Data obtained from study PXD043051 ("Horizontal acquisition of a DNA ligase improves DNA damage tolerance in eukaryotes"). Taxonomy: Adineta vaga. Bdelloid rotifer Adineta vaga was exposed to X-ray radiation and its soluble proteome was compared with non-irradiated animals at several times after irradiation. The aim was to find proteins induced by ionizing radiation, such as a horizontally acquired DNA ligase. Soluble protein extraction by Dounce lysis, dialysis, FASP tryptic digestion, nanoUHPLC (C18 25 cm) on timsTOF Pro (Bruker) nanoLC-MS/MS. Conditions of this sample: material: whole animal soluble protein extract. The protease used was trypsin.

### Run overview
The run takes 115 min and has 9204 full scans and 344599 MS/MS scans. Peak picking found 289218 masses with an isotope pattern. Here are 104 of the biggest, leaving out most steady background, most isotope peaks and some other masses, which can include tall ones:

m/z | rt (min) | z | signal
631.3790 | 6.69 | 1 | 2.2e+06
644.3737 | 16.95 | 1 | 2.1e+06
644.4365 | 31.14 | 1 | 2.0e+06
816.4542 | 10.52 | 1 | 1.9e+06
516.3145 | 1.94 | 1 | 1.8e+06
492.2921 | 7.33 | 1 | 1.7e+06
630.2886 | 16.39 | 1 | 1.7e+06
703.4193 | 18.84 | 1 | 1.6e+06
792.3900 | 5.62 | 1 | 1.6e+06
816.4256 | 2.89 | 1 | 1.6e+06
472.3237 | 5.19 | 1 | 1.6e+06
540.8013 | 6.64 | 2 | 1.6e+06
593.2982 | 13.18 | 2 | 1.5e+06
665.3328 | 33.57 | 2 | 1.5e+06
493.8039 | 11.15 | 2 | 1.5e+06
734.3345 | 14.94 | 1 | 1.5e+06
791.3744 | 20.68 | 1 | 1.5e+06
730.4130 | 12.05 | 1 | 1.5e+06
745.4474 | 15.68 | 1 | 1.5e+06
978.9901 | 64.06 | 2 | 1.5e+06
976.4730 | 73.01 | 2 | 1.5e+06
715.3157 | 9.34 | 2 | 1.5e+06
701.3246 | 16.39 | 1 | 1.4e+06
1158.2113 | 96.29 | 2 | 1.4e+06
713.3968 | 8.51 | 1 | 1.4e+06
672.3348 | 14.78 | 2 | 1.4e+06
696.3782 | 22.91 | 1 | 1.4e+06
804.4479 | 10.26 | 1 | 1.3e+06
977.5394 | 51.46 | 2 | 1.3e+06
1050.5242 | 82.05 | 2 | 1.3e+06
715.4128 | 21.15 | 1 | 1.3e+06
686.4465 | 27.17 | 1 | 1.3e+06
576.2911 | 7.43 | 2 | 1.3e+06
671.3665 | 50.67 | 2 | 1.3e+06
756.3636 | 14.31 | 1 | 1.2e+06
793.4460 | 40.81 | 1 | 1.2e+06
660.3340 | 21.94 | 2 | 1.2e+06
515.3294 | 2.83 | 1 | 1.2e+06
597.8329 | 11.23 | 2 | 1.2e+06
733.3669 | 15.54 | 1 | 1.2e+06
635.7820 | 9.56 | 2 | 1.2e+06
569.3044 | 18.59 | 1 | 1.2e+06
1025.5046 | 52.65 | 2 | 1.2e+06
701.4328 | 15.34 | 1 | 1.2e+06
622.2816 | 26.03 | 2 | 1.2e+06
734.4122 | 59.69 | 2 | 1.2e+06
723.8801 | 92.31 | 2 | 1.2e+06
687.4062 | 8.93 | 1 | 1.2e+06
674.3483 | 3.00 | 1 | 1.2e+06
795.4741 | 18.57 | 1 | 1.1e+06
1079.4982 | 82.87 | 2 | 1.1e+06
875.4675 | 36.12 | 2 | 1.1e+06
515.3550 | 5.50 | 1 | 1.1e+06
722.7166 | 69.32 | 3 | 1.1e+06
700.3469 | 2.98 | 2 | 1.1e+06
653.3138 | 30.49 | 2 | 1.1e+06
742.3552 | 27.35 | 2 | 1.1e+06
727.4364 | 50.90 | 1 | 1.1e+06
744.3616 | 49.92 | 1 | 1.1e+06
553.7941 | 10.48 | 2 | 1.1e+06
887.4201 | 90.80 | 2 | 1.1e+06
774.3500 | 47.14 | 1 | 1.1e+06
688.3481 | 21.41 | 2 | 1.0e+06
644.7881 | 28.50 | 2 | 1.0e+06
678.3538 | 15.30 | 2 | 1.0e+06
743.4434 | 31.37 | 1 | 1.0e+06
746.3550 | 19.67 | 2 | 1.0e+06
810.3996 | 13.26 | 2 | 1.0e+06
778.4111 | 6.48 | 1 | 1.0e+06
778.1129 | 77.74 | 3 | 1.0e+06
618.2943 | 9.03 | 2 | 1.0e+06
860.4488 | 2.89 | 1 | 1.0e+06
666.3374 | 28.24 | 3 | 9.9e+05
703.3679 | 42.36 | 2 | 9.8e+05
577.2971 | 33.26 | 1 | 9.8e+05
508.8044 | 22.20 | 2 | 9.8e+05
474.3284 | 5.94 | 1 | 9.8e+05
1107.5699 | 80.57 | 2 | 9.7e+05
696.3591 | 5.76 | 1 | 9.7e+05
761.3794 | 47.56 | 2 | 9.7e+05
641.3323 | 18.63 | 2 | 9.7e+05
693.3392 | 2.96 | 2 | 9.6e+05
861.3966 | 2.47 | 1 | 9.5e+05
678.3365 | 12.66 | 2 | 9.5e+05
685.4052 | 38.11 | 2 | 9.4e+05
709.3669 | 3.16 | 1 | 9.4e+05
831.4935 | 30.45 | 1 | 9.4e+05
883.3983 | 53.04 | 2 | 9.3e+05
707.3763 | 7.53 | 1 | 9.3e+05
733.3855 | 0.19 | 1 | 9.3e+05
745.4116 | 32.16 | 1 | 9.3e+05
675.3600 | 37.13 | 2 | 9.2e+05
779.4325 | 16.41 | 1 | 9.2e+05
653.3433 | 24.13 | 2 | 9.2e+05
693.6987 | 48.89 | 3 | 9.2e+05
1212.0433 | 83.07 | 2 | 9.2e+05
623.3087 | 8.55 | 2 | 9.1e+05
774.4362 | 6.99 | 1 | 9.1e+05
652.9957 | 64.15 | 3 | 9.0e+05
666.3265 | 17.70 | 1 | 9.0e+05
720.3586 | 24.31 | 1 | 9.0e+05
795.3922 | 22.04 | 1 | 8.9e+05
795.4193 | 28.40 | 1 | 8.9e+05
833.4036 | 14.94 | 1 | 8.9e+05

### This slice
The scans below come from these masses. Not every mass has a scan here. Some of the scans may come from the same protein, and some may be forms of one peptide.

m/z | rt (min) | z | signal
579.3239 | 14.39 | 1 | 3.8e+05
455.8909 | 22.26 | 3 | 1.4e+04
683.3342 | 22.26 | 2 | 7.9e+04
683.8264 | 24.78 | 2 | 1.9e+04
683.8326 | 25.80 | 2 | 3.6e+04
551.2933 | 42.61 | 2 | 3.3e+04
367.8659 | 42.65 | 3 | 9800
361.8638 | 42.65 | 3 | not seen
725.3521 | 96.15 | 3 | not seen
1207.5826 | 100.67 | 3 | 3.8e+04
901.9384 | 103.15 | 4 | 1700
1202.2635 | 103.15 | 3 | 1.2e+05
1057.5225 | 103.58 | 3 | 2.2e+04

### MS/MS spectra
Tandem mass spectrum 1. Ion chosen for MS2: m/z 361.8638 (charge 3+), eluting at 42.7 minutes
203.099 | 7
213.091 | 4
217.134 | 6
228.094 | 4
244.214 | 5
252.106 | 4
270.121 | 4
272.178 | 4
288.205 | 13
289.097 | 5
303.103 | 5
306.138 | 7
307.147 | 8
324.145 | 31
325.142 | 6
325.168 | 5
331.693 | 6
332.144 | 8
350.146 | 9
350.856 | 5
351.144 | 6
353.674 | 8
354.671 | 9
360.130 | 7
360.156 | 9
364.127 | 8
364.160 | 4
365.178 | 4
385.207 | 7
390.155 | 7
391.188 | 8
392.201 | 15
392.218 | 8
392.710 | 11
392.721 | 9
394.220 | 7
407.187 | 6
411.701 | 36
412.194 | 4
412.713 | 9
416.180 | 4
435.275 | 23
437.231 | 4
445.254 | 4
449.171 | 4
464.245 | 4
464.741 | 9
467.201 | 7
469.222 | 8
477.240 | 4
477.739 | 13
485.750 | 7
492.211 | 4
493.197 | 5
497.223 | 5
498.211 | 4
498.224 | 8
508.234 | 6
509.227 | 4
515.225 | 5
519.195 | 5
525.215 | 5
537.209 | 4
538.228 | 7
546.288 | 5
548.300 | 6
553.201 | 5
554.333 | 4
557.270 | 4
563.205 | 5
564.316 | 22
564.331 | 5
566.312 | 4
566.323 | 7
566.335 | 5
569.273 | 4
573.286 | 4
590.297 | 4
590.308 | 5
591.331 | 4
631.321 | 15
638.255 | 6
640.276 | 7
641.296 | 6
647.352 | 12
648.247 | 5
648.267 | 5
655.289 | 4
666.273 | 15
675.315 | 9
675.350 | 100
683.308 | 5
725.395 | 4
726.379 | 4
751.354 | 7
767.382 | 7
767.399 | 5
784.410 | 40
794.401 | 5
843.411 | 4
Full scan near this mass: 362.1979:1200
Peptide candidates:
1) LWHT(-18.01)EFLR (confidence 0.90)
Source protein: EF-hand domain-containing protein (BJG266_LOCUS36370, A0A815JBM0, Adineta steineri)
Ion assignments: y6 784.410 | y3 435.275 | y4 564.316 | y2 288.205 | y5 647.352 | y6 2+ 392.710 | y7 2+ 485.750 | y6-NH3 767.382 | b3 437.231 | a2 272.178 | y7-NH3 2+ 477.240

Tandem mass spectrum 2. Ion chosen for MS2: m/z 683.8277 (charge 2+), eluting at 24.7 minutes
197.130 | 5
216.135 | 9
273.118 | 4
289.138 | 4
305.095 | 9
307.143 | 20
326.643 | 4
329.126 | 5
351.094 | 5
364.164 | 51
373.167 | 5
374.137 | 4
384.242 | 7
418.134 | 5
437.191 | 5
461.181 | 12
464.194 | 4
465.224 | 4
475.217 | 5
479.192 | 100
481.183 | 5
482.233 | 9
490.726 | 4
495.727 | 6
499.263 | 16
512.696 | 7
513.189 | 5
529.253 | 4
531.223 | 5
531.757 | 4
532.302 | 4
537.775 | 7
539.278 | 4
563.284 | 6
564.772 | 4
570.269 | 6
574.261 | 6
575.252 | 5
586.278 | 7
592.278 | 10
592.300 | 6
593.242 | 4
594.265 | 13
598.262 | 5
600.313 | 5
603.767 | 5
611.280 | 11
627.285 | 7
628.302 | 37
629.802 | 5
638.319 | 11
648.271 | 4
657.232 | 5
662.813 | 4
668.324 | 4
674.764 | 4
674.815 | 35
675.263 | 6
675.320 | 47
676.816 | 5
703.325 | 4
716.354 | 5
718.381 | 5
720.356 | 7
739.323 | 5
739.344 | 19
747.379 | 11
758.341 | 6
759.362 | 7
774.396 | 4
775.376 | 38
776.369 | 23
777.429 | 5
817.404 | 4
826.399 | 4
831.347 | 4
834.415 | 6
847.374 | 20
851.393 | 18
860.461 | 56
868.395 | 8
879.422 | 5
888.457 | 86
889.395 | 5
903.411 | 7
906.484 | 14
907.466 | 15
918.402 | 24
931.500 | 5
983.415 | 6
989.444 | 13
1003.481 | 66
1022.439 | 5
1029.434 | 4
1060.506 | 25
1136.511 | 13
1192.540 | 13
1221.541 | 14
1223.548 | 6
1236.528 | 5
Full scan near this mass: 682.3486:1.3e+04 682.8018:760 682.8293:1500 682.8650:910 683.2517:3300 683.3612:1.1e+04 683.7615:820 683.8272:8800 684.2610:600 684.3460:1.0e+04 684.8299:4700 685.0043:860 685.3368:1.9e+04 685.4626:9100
Peptide candidates:
1) LNRDEFIN(+0.98)GC(+57.02)K (confidence 0.99)
Source protein: EF-hand domain-containing protein (BJG266_LOCUS36370, A0A815JBM0, Adineta steineri)
Ion assignments: y4 479.192 | b7 888.457 | b8 1003.481 | a7 860.461 | y3 364.164 | p-NH3 2+ 675.320 | b6 775.376 | b5 628.302 | p-H2O 2+ 674.815 | b9 1060.506 | y2 307.143 | y6 739.344 | b4 499.263 | y4-H2O 461.181 | b5-NH3 611.280 | a6 747.379 | y5 592.278 | b4-NH3 482.233 | y7 868.395 | b3 384.242 | y10 2+ 627.285 | y8 983.415 | y9 2+ 570.269 | b6-NH3 758.341 | a5 600.313 | y5-NH3 575.252 | y10-NH3 1236.528

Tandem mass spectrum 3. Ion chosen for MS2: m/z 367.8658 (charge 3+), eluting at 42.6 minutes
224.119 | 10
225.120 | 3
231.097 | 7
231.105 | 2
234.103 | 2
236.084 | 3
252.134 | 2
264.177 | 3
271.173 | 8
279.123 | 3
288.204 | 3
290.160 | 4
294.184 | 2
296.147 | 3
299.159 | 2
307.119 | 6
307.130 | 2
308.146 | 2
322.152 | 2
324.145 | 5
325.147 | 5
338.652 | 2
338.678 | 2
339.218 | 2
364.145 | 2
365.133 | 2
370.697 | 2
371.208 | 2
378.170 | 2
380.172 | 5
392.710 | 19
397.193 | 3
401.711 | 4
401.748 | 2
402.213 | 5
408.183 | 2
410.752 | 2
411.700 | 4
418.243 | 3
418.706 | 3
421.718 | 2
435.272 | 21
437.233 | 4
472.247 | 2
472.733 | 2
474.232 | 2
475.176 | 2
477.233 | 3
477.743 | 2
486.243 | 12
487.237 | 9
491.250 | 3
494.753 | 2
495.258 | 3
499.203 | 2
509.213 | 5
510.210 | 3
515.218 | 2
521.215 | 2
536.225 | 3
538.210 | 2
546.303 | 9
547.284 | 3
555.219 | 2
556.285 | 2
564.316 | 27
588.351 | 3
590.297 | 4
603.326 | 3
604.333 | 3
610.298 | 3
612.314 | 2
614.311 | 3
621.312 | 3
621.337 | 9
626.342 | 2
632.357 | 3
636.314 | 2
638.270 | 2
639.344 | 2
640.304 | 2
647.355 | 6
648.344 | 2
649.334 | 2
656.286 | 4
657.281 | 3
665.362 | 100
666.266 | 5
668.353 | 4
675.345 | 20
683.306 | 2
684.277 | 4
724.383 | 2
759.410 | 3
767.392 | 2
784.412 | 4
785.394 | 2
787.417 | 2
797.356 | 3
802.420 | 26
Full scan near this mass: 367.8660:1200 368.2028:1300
Against scan 1, the neutral mass is about 18.01 Da heavier. The peaks in common include that scan's b3, y2, y3 and y4. Moved by the same mass, divided by the ion's charge: that scan's y5 to 665.362, y6 to 802.420, y6 2+ to 401.711, y7 2+ to 494.753.
Peptide candidates:
1) LWHTEFLR (confidence 0.99)
Source protein: EF-hand domain-containing protein (BJG266_LOCUS36370, A0A815JBM0, Adineta steineri)
Ion assignments: y5 665.362 | y4 564.316 | y6 802.420 | y3 435.272 | y6-H2O 2+ 392.710 | y7-NH3 2+ 486.243 | y4-H2O 546.303 | y2-NH3 271.173 | TE internal 231.097 | y5-H2O 647.355 | WH internal 324.145 | b3 437.233 | y6 2+ 401.711 | y6-H2O 784.412 | TEFL internal 491.250 | y3-NH3 418.243 | y2 288.204 | y7 2+ iso1 495.258 | y4-NH3 547.284 | y6-NH3 785.394 | y5-NH3 648.344 | y7 2+ 494.753

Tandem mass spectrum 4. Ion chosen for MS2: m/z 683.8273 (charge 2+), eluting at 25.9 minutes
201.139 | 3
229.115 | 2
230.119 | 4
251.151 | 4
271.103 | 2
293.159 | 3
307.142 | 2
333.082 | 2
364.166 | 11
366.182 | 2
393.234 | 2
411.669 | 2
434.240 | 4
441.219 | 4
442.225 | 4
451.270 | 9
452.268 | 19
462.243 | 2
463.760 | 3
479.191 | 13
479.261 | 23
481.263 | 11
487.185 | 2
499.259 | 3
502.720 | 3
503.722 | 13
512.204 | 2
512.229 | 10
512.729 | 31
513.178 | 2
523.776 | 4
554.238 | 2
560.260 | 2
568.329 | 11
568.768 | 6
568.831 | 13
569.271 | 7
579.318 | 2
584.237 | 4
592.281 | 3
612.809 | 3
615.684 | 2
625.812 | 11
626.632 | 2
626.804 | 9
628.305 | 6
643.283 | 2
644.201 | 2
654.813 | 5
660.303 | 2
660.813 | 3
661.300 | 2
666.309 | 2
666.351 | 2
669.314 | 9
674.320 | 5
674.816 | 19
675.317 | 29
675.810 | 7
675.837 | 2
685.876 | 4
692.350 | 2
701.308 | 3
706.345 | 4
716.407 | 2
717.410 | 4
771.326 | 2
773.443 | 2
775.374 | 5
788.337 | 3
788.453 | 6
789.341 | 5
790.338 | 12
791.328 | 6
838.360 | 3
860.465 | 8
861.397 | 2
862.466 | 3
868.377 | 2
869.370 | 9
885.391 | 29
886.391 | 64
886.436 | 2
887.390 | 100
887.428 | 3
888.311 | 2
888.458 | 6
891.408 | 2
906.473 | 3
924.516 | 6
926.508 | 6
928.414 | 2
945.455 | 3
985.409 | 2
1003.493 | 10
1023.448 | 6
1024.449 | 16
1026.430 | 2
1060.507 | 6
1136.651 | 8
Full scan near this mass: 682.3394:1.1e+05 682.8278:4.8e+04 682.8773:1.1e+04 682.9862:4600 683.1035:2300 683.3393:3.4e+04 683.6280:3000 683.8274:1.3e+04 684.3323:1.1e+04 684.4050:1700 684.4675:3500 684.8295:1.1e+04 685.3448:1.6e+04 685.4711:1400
Same precursor as scan 2. Shared peaks include scan 2's b7, b8, b9, y2, y3, y4, y5 and y7.
Peptide candidates:
1) LNRDEFIN(+0.98)GC(+57.02)K (confidence 0.70)
Source protein: EF-hand domain-containing protein (BJG266_LOCUS36370, A0A815JBM0, Adineta steineri), if the peptide is right
Ion assignments: p-NH3 2+ 675.317 | p-H2O 2+ 674.816 | y4 479.191 | y3 364.166 | b8 1003.493 | a7 860.465 | b7 888.458 | b5 628.305 | b9 1060.507 | b6 775.374 | y5 592.281 | b4 499.259 | y7 868.377 | y2 307.142

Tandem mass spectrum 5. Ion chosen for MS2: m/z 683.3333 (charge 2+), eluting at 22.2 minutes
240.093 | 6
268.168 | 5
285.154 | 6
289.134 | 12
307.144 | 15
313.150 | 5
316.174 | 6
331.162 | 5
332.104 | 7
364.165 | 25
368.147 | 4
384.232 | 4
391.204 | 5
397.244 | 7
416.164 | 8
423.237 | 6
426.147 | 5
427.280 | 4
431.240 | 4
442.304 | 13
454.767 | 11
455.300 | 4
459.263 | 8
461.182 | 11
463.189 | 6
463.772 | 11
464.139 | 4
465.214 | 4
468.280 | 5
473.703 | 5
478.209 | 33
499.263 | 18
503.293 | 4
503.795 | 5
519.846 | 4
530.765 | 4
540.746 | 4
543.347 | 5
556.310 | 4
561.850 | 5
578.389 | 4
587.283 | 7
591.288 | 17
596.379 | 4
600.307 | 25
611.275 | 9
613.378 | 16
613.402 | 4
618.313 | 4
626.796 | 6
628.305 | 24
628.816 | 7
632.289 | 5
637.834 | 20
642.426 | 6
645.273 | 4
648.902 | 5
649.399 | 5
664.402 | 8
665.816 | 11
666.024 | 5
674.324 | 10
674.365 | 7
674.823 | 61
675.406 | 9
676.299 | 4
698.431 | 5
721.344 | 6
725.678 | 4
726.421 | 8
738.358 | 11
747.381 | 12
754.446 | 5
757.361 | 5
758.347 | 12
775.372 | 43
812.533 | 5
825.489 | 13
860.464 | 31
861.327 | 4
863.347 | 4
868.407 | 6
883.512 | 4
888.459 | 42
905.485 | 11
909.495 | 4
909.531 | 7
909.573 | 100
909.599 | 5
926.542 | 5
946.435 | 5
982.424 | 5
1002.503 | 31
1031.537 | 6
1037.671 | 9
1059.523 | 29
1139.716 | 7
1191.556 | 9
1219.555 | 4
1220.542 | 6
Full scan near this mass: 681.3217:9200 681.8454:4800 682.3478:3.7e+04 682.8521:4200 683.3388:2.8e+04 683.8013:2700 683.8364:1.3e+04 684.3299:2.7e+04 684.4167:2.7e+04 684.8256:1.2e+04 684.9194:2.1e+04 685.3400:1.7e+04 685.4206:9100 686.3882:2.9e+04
Relative to scan 2, the neutral mass is about 0.99 Da lighter. The peaks in common include that scan's b3, b4, b5, b6, b7, y2 and y3. Shifted by that mass: scan 2's b8 to 1002.503, b9 to 1059.523, y4 to 478.209, y5 to 591.288, y6 to 738.358.
Peptide candidates:
1) LNRDEFINGC(+57.02)K (confidence 0.99)
Source protein: EF-hand domain-containing protein (BJG266_LOCUS36370, A0A815JBM0, Adineta steineri)
Ion assignments: p-NH3 2+ 674.823 | b6 775.372 | b7 888.459 | y4 478.209 | b8 1002.503 | a7 860.464 | b9 1059.523 | y3 364.165 | a5 600.307 | b5 628.305 | b4 499.263 | y5 591.288 | y2 307.144 | b6-NH3 758.347 | y2-H2O 289.134 | a6 747.381 | y4-NH3 461.182 | y6 738.358 | p-H2O 2+ 674.324 | b5-NH3 611.275 | a10 1191.556 | NGC(+57.02) internal 332.104 | y10 2+ 626.796 | ING internal 285.154 | y8 982.424 | b6-H2O 757.361 | b10 1219.555 | b3 384.232

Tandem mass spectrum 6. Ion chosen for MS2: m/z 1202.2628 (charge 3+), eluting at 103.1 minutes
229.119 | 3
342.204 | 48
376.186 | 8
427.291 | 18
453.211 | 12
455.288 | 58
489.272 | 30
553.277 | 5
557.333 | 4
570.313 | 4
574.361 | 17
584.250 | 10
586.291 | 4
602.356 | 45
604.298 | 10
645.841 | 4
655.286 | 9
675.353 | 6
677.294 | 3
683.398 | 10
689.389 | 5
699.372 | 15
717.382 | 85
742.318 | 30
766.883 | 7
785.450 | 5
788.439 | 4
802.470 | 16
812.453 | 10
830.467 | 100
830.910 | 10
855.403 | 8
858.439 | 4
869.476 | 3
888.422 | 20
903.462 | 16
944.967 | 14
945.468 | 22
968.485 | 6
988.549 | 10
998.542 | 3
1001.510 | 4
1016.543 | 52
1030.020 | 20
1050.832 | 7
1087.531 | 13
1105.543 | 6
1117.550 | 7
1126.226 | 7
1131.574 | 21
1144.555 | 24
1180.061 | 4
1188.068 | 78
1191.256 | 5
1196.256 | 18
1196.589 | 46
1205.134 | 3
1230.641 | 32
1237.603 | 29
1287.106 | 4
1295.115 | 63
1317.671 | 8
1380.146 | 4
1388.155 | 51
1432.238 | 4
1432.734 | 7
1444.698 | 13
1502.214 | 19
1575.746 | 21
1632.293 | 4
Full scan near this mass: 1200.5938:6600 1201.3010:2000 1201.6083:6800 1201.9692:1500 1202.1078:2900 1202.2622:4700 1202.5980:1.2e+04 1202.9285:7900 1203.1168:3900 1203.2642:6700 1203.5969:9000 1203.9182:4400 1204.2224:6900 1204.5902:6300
Peptide candidates:
1) LDIIFDLWDVSNDGLLDQNELAHLISAMYDR (confidence 0.98)
Source protein: EF-hand domain-containing protein (BJG266_LOCUS36370, A0A815JBM0, Adineta steineri)
Ion assignments: b7 830.467 | b6 717.382 | y21 2+ 1188.068 | y23 2+ 1295.115 | b4 455.288 | b8 1016.543 | y24 2+ 1388.155 | b3 342.204 | p-NH3 3+ 1196.589 | b5 602.356 | b10 1230.641 | DIIF internal 489.272 | y6 742.318 | y22 2+ 1237.603 | y20 2+ 1144.555 | y16 2+ iso1 945.468 | y27 2+ 1575.746 | b9 1131.574 | y15 2+ 888.422 | y18 2+ 1030.020 | y26 2+ 1502.214 | a4 427.291 | p-H2O 3+ 1196.256 | a5 574.361 | a7 802.470 | b6-H2O 699.372 | y16 2+ 944.967 | y19 2+ 1087.531 | y25 2+ 1444.698 | y3 453.211 | y14 2+ 830.910 | y4 584.250 | b7-H2O 812.453 | a8 988.549 | y5 655.286 | IFD internal 376.186 | y7 855.403 | b11 1317.671 | y29 3+ 1126.226 | y13 2+ 766.883 | b25 2+ iso1 1432.734 | y9 1105.543 | y8 968.485 | y9 2+ 553.277 | a6 689.389 | y17 2+ 1001.510 | y28 2+ 1632.293 | b25 2+ 1432.238 | b8-H2O 998.542 | b2 229.119

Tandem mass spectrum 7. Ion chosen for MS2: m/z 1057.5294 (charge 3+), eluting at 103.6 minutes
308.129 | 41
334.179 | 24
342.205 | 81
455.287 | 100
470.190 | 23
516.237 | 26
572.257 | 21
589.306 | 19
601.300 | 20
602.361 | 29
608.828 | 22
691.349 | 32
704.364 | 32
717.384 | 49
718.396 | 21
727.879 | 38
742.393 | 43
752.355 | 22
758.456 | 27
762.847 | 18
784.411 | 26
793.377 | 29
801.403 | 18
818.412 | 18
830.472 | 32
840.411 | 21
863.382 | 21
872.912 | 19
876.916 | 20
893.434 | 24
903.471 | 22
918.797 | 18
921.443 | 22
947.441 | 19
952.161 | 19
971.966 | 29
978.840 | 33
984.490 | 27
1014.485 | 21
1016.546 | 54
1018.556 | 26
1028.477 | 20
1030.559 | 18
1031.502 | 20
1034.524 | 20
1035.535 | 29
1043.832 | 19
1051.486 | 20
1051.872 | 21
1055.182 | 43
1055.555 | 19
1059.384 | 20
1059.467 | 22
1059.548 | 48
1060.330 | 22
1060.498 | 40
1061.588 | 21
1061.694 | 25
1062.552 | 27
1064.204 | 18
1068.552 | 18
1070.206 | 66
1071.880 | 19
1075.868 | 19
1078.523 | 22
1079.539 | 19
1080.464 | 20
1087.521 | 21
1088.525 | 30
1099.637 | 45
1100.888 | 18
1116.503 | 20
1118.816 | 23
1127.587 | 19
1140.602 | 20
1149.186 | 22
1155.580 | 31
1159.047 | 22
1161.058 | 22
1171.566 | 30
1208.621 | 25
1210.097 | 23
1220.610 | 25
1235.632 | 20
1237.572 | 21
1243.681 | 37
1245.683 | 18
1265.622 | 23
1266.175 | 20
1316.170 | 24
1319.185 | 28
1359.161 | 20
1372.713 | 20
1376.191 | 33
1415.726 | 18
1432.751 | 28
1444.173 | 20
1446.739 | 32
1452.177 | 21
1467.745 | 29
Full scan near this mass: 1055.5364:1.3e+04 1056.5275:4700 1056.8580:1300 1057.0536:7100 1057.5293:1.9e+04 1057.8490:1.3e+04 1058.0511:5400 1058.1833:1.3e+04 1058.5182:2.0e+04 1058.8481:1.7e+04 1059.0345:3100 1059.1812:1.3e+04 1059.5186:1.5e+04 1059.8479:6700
Compared with scan 6, this peptide measures about 434.20 Da lighter. Recurring here: that scan's b3, b4, b5, b6, b7 and b8. Shifted by that mass, divided by the ion's charge: that scan's y16 2+ to 727.879 (y13 2+ here), y17 2+ to 784.411 (y14 2+ here).
Peptide candidates:
1) LDIIFDLWDVSNDGLLDQNELAHLISAM (confidence 0.90)
Source protein: EF-hand domain-containing protein (BJG266_LOCUS36370, A0A815JBM0, Adineta steineri)
Ion assignments: b4 455.287 | b3 342.205 | b8 1016.546 | b6 717.384 | y7 742.393 | y3 308.129 | y13 2+ 727.879 | b7 830.472 | b5 602.361 | y14 2+ 784.411 | y11-H2O 1208.621 | p-NH3 3+ 1051.872

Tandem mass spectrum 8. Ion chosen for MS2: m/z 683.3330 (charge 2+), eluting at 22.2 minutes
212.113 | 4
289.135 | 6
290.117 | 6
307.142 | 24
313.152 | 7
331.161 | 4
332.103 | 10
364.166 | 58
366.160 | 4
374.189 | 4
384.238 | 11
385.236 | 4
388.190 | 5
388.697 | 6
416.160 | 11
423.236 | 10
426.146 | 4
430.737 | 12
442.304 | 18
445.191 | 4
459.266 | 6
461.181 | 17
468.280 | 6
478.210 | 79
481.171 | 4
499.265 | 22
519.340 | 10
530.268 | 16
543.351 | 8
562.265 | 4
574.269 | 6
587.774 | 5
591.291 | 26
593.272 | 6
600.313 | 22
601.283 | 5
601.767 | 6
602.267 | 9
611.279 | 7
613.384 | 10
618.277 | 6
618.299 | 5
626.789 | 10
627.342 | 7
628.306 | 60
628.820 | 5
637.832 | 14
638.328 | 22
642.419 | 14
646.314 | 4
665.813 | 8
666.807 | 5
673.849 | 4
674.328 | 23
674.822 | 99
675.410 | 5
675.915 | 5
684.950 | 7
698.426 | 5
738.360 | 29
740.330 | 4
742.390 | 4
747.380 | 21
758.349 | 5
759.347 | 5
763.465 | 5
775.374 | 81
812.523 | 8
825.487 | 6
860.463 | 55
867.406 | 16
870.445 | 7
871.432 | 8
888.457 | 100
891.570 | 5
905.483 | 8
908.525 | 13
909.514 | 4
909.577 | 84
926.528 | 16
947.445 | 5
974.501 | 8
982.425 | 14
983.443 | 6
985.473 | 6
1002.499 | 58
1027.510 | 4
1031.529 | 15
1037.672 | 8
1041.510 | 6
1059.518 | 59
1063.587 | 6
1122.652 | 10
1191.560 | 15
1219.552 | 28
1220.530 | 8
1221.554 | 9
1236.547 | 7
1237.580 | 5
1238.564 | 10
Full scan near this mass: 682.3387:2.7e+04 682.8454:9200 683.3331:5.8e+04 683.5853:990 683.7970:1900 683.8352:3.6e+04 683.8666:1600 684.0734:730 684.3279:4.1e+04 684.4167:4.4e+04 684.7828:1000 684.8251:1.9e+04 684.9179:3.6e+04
The same precursor as scan 5 and at about the same time. Recurring here: that scan's b10, y2, y3, y4, y5, y6, y8 and y10 2+.
Peptide candidates:
1) LNRDEFINGC(+57.02)K (confidence 0.99)
Source protein: EF-hand domain-containing protein (BJG266_LOCUS36370, A0A815JBM0, Adineta steineri)
Ion assignments: b7 888.457 | p-NH3 2+ 674.822 | b6 775.374 | y4 478.210 | b5 628.306 | b9 1059.518 | b8 1002.499 | y3 364.166 | a7 860.463 | y6 738.360 | b10 1219.552 | y5 591.291 | y2 307.142 | p-H2O 2+ 674.328 | b4 499.265 | a5 600.313 | a6 747.380 | y4-NH3 461.181 | b9 2+ 530.268 | y7 867.406 | a9 1031.529 | a10 1191.560 | y8 982.425 | b3 384.238 | NGC(+57.02) internal 332.103 | y10 2+ 626.789 | b10-NH3 2+ iso1 602.267 | b7-NH3 871.432 | a8 974.501 | b7-H2O 870.445 | b5-NH3 611.279 | b10-NH3 2+ 601.767 | b9-H2O 1041.510 | y2-H2O 289.135 | b8-NH3 985.473 | y10-NH3 2+ 618.277 | y5-NH3 574.269 | y2-NH3 290.117 | b6 2+ 388.190 | b10-H2O 2+ 601.283 | b6-NH3 758.349

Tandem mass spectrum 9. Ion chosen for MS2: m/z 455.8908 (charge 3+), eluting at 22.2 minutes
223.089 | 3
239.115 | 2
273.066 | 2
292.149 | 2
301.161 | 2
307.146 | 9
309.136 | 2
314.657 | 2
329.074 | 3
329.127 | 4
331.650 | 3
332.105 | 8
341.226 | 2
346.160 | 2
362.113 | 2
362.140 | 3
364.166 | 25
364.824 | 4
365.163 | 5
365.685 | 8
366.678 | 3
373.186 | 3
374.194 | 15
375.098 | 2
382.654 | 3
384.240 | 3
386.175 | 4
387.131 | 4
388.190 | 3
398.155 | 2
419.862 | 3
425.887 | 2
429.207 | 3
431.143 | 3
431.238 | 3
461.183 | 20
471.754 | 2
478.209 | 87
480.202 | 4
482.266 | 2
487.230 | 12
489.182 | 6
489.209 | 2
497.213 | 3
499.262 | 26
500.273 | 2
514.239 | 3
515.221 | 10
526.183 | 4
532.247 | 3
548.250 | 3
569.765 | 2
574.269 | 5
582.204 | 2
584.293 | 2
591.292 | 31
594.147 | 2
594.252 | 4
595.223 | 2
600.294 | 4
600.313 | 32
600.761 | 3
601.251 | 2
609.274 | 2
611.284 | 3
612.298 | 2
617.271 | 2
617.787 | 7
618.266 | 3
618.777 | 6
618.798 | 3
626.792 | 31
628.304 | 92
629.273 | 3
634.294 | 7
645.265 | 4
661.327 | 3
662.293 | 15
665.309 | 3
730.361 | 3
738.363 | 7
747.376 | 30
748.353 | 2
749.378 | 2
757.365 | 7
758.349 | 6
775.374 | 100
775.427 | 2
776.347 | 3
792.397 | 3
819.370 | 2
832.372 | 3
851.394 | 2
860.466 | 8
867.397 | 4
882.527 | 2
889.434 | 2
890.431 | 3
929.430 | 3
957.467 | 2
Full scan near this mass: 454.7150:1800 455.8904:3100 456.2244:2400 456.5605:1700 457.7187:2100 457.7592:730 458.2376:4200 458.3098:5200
The same neutral mass as scan 8, in a different charge state and at about the same time. Shared peaks include that scan's b6 2+, y2, y3, y4, y5, y6, y7 and y10 2+.
Peptide candidates:
1) LNRDEFINGC(+57.02)K (confidence 0.99)
Source protein: EF-hand domain-containing protein (BJG266_LOCUS36370, A0A815JBM0, Adineta steineri)
Ion assignments: b6 775.374 | b5 628.304 | y4 478.209 | a5 600.313 | y5 591.292 | y10 2+ 626.792 | a6 747.376 | b4 499.262 | y3 364.166 | y4-NH3 461.183 | NRDE internal 515.221 | y2 307.146 | NGC(+57.02) internal 332.105 | y10-H2O 2+ 617.787 | y6 738.363 | b6-H2O 757.365 | b6-NH3 758.349 | y5-NH3 574.269 | y7 867.397 | b5-NH3 611.284 | b3 384.240 | RDEF internal 548.250 | b6 2+ 388.190 | b5 2+ 314.657 | y9 2+ 569.765

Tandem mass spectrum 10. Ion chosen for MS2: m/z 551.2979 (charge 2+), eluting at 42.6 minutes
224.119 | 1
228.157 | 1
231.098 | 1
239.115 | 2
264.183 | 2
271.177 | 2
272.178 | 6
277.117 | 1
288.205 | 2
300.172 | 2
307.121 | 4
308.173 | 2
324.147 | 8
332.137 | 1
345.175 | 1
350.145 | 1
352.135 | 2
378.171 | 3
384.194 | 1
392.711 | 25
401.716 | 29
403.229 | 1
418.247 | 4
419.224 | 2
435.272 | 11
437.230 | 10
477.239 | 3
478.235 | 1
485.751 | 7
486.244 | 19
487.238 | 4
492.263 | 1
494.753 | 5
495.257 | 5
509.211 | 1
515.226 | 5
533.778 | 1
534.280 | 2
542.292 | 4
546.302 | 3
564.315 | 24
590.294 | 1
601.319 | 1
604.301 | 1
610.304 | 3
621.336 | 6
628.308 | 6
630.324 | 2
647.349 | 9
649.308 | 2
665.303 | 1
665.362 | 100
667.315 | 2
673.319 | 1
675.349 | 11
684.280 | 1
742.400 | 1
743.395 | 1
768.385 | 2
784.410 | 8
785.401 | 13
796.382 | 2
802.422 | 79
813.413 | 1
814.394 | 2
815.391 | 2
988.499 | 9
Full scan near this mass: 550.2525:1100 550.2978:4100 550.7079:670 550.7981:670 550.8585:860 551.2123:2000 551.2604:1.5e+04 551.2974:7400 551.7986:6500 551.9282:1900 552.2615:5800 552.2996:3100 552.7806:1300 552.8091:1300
Same neutral mass as scan 3, in a different charge state and at about the same time. The peaks in common include scan 3's b3, y2, y3, y4, y5, y6, y6 2+ and y7 2+.
Peptide candidates:
1) LWHTEFLR (confidence 0.99)
Source protein: EF-hand domain-containing protein (BJG266_LOCUS36370, A0A815JBM0, Adineta steineri)
Ion assignments: y5 665.362 | y6 802.422 | y6 2+ 401.716 | y6-H2O 2+ 392.711 | y4 564.315 | y7-NH3 2+ 486.244 | y6-NH3 785.401 | y3 435.272 | b3 437.230 | y7 988.499 | y5-H2O 647.349 | y6-H2O 784.410 | WH internal 324.147 | y7-H2O 2+ 485.751 | a2 272.178 | HTEF internal 515.226 | y7 2+ iso1 495.257 | y7 2+ 494.753 | p-H2O 2+ 542.292 | y3-NH3 418.247 | y4-H2O 546.302 | b6-H2O 796.382 | HT internal 239.115 | y2-NH3 271.177 | b2 300.172 | b3-H2O 419.224 | b5 667.315 | y2 288.205 | b5-H2O 649.308 | b6 814.394 | TE internal 231.098 | EF internal 277.117

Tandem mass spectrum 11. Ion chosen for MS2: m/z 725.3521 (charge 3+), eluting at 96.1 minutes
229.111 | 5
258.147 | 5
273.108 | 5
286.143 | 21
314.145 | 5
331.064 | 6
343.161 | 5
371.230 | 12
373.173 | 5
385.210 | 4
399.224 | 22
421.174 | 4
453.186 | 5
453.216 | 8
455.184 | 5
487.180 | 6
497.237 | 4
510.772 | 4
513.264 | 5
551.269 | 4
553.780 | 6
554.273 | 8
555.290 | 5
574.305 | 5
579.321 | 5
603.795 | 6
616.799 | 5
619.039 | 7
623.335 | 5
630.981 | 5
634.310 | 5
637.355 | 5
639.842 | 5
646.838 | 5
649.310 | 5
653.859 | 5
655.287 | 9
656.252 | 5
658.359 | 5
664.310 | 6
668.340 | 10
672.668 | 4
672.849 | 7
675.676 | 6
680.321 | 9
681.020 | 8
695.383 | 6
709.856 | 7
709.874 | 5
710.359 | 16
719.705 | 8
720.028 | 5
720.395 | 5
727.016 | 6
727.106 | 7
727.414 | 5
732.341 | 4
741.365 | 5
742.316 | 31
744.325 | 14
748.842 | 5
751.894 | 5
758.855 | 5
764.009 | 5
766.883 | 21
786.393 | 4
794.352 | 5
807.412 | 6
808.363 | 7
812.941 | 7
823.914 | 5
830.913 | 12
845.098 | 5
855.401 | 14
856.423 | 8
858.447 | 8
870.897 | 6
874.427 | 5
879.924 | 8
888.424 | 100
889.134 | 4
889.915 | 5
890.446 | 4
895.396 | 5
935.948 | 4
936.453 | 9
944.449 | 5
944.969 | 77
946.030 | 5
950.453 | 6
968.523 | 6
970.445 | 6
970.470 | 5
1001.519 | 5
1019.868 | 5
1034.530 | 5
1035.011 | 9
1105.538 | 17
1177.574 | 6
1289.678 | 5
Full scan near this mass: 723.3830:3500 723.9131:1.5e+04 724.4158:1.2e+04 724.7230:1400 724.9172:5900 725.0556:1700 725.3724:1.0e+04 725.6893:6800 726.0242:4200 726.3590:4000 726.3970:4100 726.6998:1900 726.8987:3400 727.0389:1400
Compared with scan 6, the neutral mass is about 1430.73 Da lighter. Shared peaks include that scan's y6, y7, y9, y13 2+, y14 2+, y15 2+, y16 2+ and y17 2+.
Peptide candidates:
1) DGLLDQNELAHLISAMYDR (confidence 0.99)
Source protein: EF-hand domain-containing protein (BJG266_LOCUS36370, A0A815JBM0, Adineta steineri)
Ion assignments: y15 2+ 888.424 | y16 2+ 944.969 | y6 742.316 | b4 399.224 | y13 2+ 766.883 | b3 286.143 | y9 1105.538 | y7 855.401 | a4 371.230 | y14 2+ 830.913 | y5 655.287 | y16-NH3 2+ 936.453 | y15-NH3 2+ 879.924 | y3 453.216 | y12 2+ 709.856 | DQNE internal 487.180 | b11 2+ 603.795 | y11 1289.678 | y17 2+ 1001.519 | a3 258.147 | y16-H2O 2+ 935.948

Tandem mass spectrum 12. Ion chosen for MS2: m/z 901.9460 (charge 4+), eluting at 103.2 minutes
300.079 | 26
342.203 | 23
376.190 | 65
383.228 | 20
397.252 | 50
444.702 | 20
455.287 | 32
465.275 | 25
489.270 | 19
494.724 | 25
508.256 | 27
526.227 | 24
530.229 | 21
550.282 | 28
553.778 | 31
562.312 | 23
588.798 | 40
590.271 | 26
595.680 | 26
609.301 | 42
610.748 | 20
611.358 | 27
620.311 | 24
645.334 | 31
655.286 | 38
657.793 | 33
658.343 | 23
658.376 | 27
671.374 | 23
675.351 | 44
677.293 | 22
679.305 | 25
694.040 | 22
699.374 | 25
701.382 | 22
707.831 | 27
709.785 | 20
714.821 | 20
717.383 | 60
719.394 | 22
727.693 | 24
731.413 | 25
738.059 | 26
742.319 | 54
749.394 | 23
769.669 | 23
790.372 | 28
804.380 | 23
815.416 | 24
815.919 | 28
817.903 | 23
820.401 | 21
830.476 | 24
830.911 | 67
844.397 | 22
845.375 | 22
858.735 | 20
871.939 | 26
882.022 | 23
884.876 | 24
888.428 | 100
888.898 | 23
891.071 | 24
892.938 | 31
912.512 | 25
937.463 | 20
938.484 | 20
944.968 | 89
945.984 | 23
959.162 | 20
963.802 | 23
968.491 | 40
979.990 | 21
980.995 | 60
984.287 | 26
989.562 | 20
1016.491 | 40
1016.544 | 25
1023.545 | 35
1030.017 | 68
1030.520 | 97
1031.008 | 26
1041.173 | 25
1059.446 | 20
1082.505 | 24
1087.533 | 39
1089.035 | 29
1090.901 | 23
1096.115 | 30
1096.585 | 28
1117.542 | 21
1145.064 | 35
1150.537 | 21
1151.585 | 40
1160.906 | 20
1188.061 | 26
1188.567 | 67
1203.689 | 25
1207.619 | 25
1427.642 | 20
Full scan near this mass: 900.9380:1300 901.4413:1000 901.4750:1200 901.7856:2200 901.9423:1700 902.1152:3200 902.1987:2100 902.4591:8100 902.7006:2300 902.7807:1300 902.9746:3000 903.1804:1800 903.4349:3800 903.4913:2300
Same neutral mass as scan 6, in a different charge state and at about the same time. The peaks in common include scan 6's y6, y8, y14 2+, y15 2+, y16 2+, y18 2+, y19 2+ and y21 2+.
Peptide candidates:
1) LDIIFDLWDVSNDGLLDQNELAHLISAMYDR (confidence 0.99)
Source protein: EF-hand domain-containing protein (BJG266_LOCUS36370, A0A815JBM0, Adineta steineri)
Ion assignments: y15 2+ 888.428 | y18 2+ iso1 1030.520 | y16 2+ 944.968 | y18 2+ 1030.017 | y21 2+ iso1 1188.567 | y14 2+ 830.911 | IFD internal 376.190 | b6 717.383 | y6 742.319 | y8 968.491 | y10 2+ 588.798 | y19 2+ 1087.533 | y5 655.286 | b4 455.287 | y11 2+ 645.334 | y21 2+ 1188.061 | b6-H2O 699.374 | b8 1016.544 | b7 830.476 | b3 342.203 | DLWD internal 530.229 | DIIF internal 489.270

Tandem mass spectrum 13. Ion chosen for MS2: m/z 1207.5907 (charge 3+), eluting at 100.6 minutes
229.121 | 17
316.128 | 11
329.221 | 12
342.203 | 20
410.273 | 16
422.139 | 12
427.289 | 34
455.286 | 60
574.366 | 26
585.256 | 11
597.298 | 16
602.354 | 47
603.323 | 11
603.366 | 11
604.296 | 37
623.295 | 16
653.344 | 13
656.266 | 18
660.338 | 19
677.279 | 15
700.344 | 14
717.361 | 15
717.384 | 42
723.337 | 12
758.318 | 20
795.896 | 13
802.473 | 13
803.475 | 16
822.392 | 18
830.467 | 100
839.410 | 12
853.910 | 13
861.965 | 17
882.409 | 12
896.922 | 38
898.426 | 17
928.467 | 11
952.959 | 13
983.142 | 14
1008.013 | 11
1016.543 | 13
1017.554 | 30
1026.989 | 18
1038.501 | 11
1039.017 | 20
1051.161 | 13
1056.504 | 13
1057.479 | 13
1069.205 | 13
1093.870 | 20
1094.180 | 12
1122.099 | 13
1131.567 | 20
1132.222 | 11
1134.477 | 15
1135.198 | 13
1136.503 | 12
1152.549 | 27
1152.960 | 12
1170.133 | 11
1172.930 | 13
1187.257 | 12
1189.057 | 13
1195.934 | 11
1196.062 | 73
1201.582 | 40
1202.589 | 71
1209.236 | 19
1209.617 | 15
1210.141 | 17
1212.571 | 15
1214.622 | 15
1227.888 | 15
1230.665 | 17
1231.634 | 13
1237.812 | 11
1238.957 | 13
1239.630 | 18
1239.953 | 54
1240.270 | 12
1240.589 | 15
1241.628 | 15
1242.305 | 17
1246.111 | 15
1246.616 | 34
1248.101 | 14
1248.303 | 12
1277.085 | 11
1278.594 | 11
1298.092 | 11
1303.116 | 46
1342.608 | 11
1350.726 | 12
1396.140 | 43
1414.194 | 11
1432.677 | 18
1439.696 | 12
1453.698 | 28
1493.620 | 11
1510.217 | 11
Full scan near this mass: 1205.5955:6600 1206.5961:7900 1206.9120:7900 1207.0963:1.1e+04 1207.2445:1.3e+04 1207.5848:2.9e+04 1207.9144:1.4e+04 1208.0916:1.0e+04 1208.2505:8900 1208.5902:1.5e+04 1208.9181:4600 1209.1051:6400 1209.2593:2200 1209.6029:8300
Compared with scan 6, this peptide measures about 15.98 Da heavier. The peaks in common include that scan's b3, b4, b5, b6, b7, b8, b9 and b10. Shifted by that mass, divided by the ion's charge: scan 6's y6 to 758.318, y16 2+ to 952.959, y20 2+ to 1152.549, y21 2+ to 1196.062, y23 2+ to 1303.116.
Peptide candidates:
1) LDIIFDLWDVSNDGLLDQNELAHLISAM(+15.99)YDR (confidence 0.90)
Source protein: EF-hand domain-containing protein (BJG266_LOCUS36370, A0A815JBM0, Adineta steineri)
Ion assignments: b7 830.467 | y21 2+ 1196.062 | b4 455.286 | b5 602.354 | y23 2+ 1303.116 | y24 2+ 1396.140 | b6 717.384 | p-H2O 3+ 1201.582 | a4 427.289 | y20 2+ 1152.549 | b3 342.203 | y6 758.318 | b9 1131.567 | b10 1230.665 | b2 229.121 | y11 2+ 653.344 | b8 1016.543 | a7 802.473 | y16 2+ 952.959 | y26 2+ 1510.217

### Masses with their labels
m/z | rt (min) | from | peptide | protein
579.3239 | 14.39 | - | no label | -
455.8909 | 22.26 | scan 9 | LNRDEFINGC(+57.02)K | EF-hand domain-containing protein (A0A815JBM0)
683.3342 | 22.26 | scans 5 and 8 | LNRDEFINGC(+57.02)K | EF-hand domain-containing protein (A0A815JBM0)
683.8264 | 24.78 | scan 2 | LNRDEFIN(+0.98)GC(+57.02)K | EF-hand domain-containing protein (A0A815JBM0)
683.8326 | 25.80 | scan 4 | LNRDEFIN(+0.98)GC(+57.02)K (uncertain) | EF-hand domain-containing protein (A0A815JBM0), if the peptide is right
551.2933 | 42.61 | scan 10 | LWHTEFLR | EF-hand domain-containing protein (A0A815JBM0)
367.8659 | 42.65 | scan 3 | LWHTEFLR | EF-hand domain-containing protein (A0A815JBM0)
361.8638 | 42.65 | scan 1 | LWHT(-18.01)EFLR | EF-hand domain-containing protein (A0A815JBM0)
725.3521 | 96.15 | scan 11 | DGLLDQNELAHLISAMYDR | EF-hand domain-containing protein (A0A815JBM0)
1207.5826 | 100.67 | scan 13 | LDIIFDLWDVSNDGLLDQNELAHLISAM(+15.99)YDR | EF-hand domain-containing protein (A0A815JBM0)
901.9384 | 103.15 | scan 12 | LDIIFDLWDVSNDGLLDQNELAHLISAMYDR | EF-hand domain-containing protein (A0A815JBM0)
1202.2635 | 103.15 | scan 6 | LDIIFDLWDVSNDGLLDQNELAHLISAMYDR | EF-hand domain-containing protein (A0A815JBM0)
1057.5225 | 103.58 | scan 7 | LDIIFDLWDVSNDGLLDQNELAHLISAM | EF-hand domain-containing protein (A0A815JBM0)

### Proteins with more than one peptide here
- Scans 1, 2, 3, 5, 6, 7, 8, 9, 10, 11, 12 and 13: 5 peptides of EF-hand domain-containing protein (BJG266_LOCUS36370, A0A815JBM0, Adineta steineri). These scans cover residues 36-43, 109-139 and 170-180 of its 193 residues. Scan 4 may belong here too.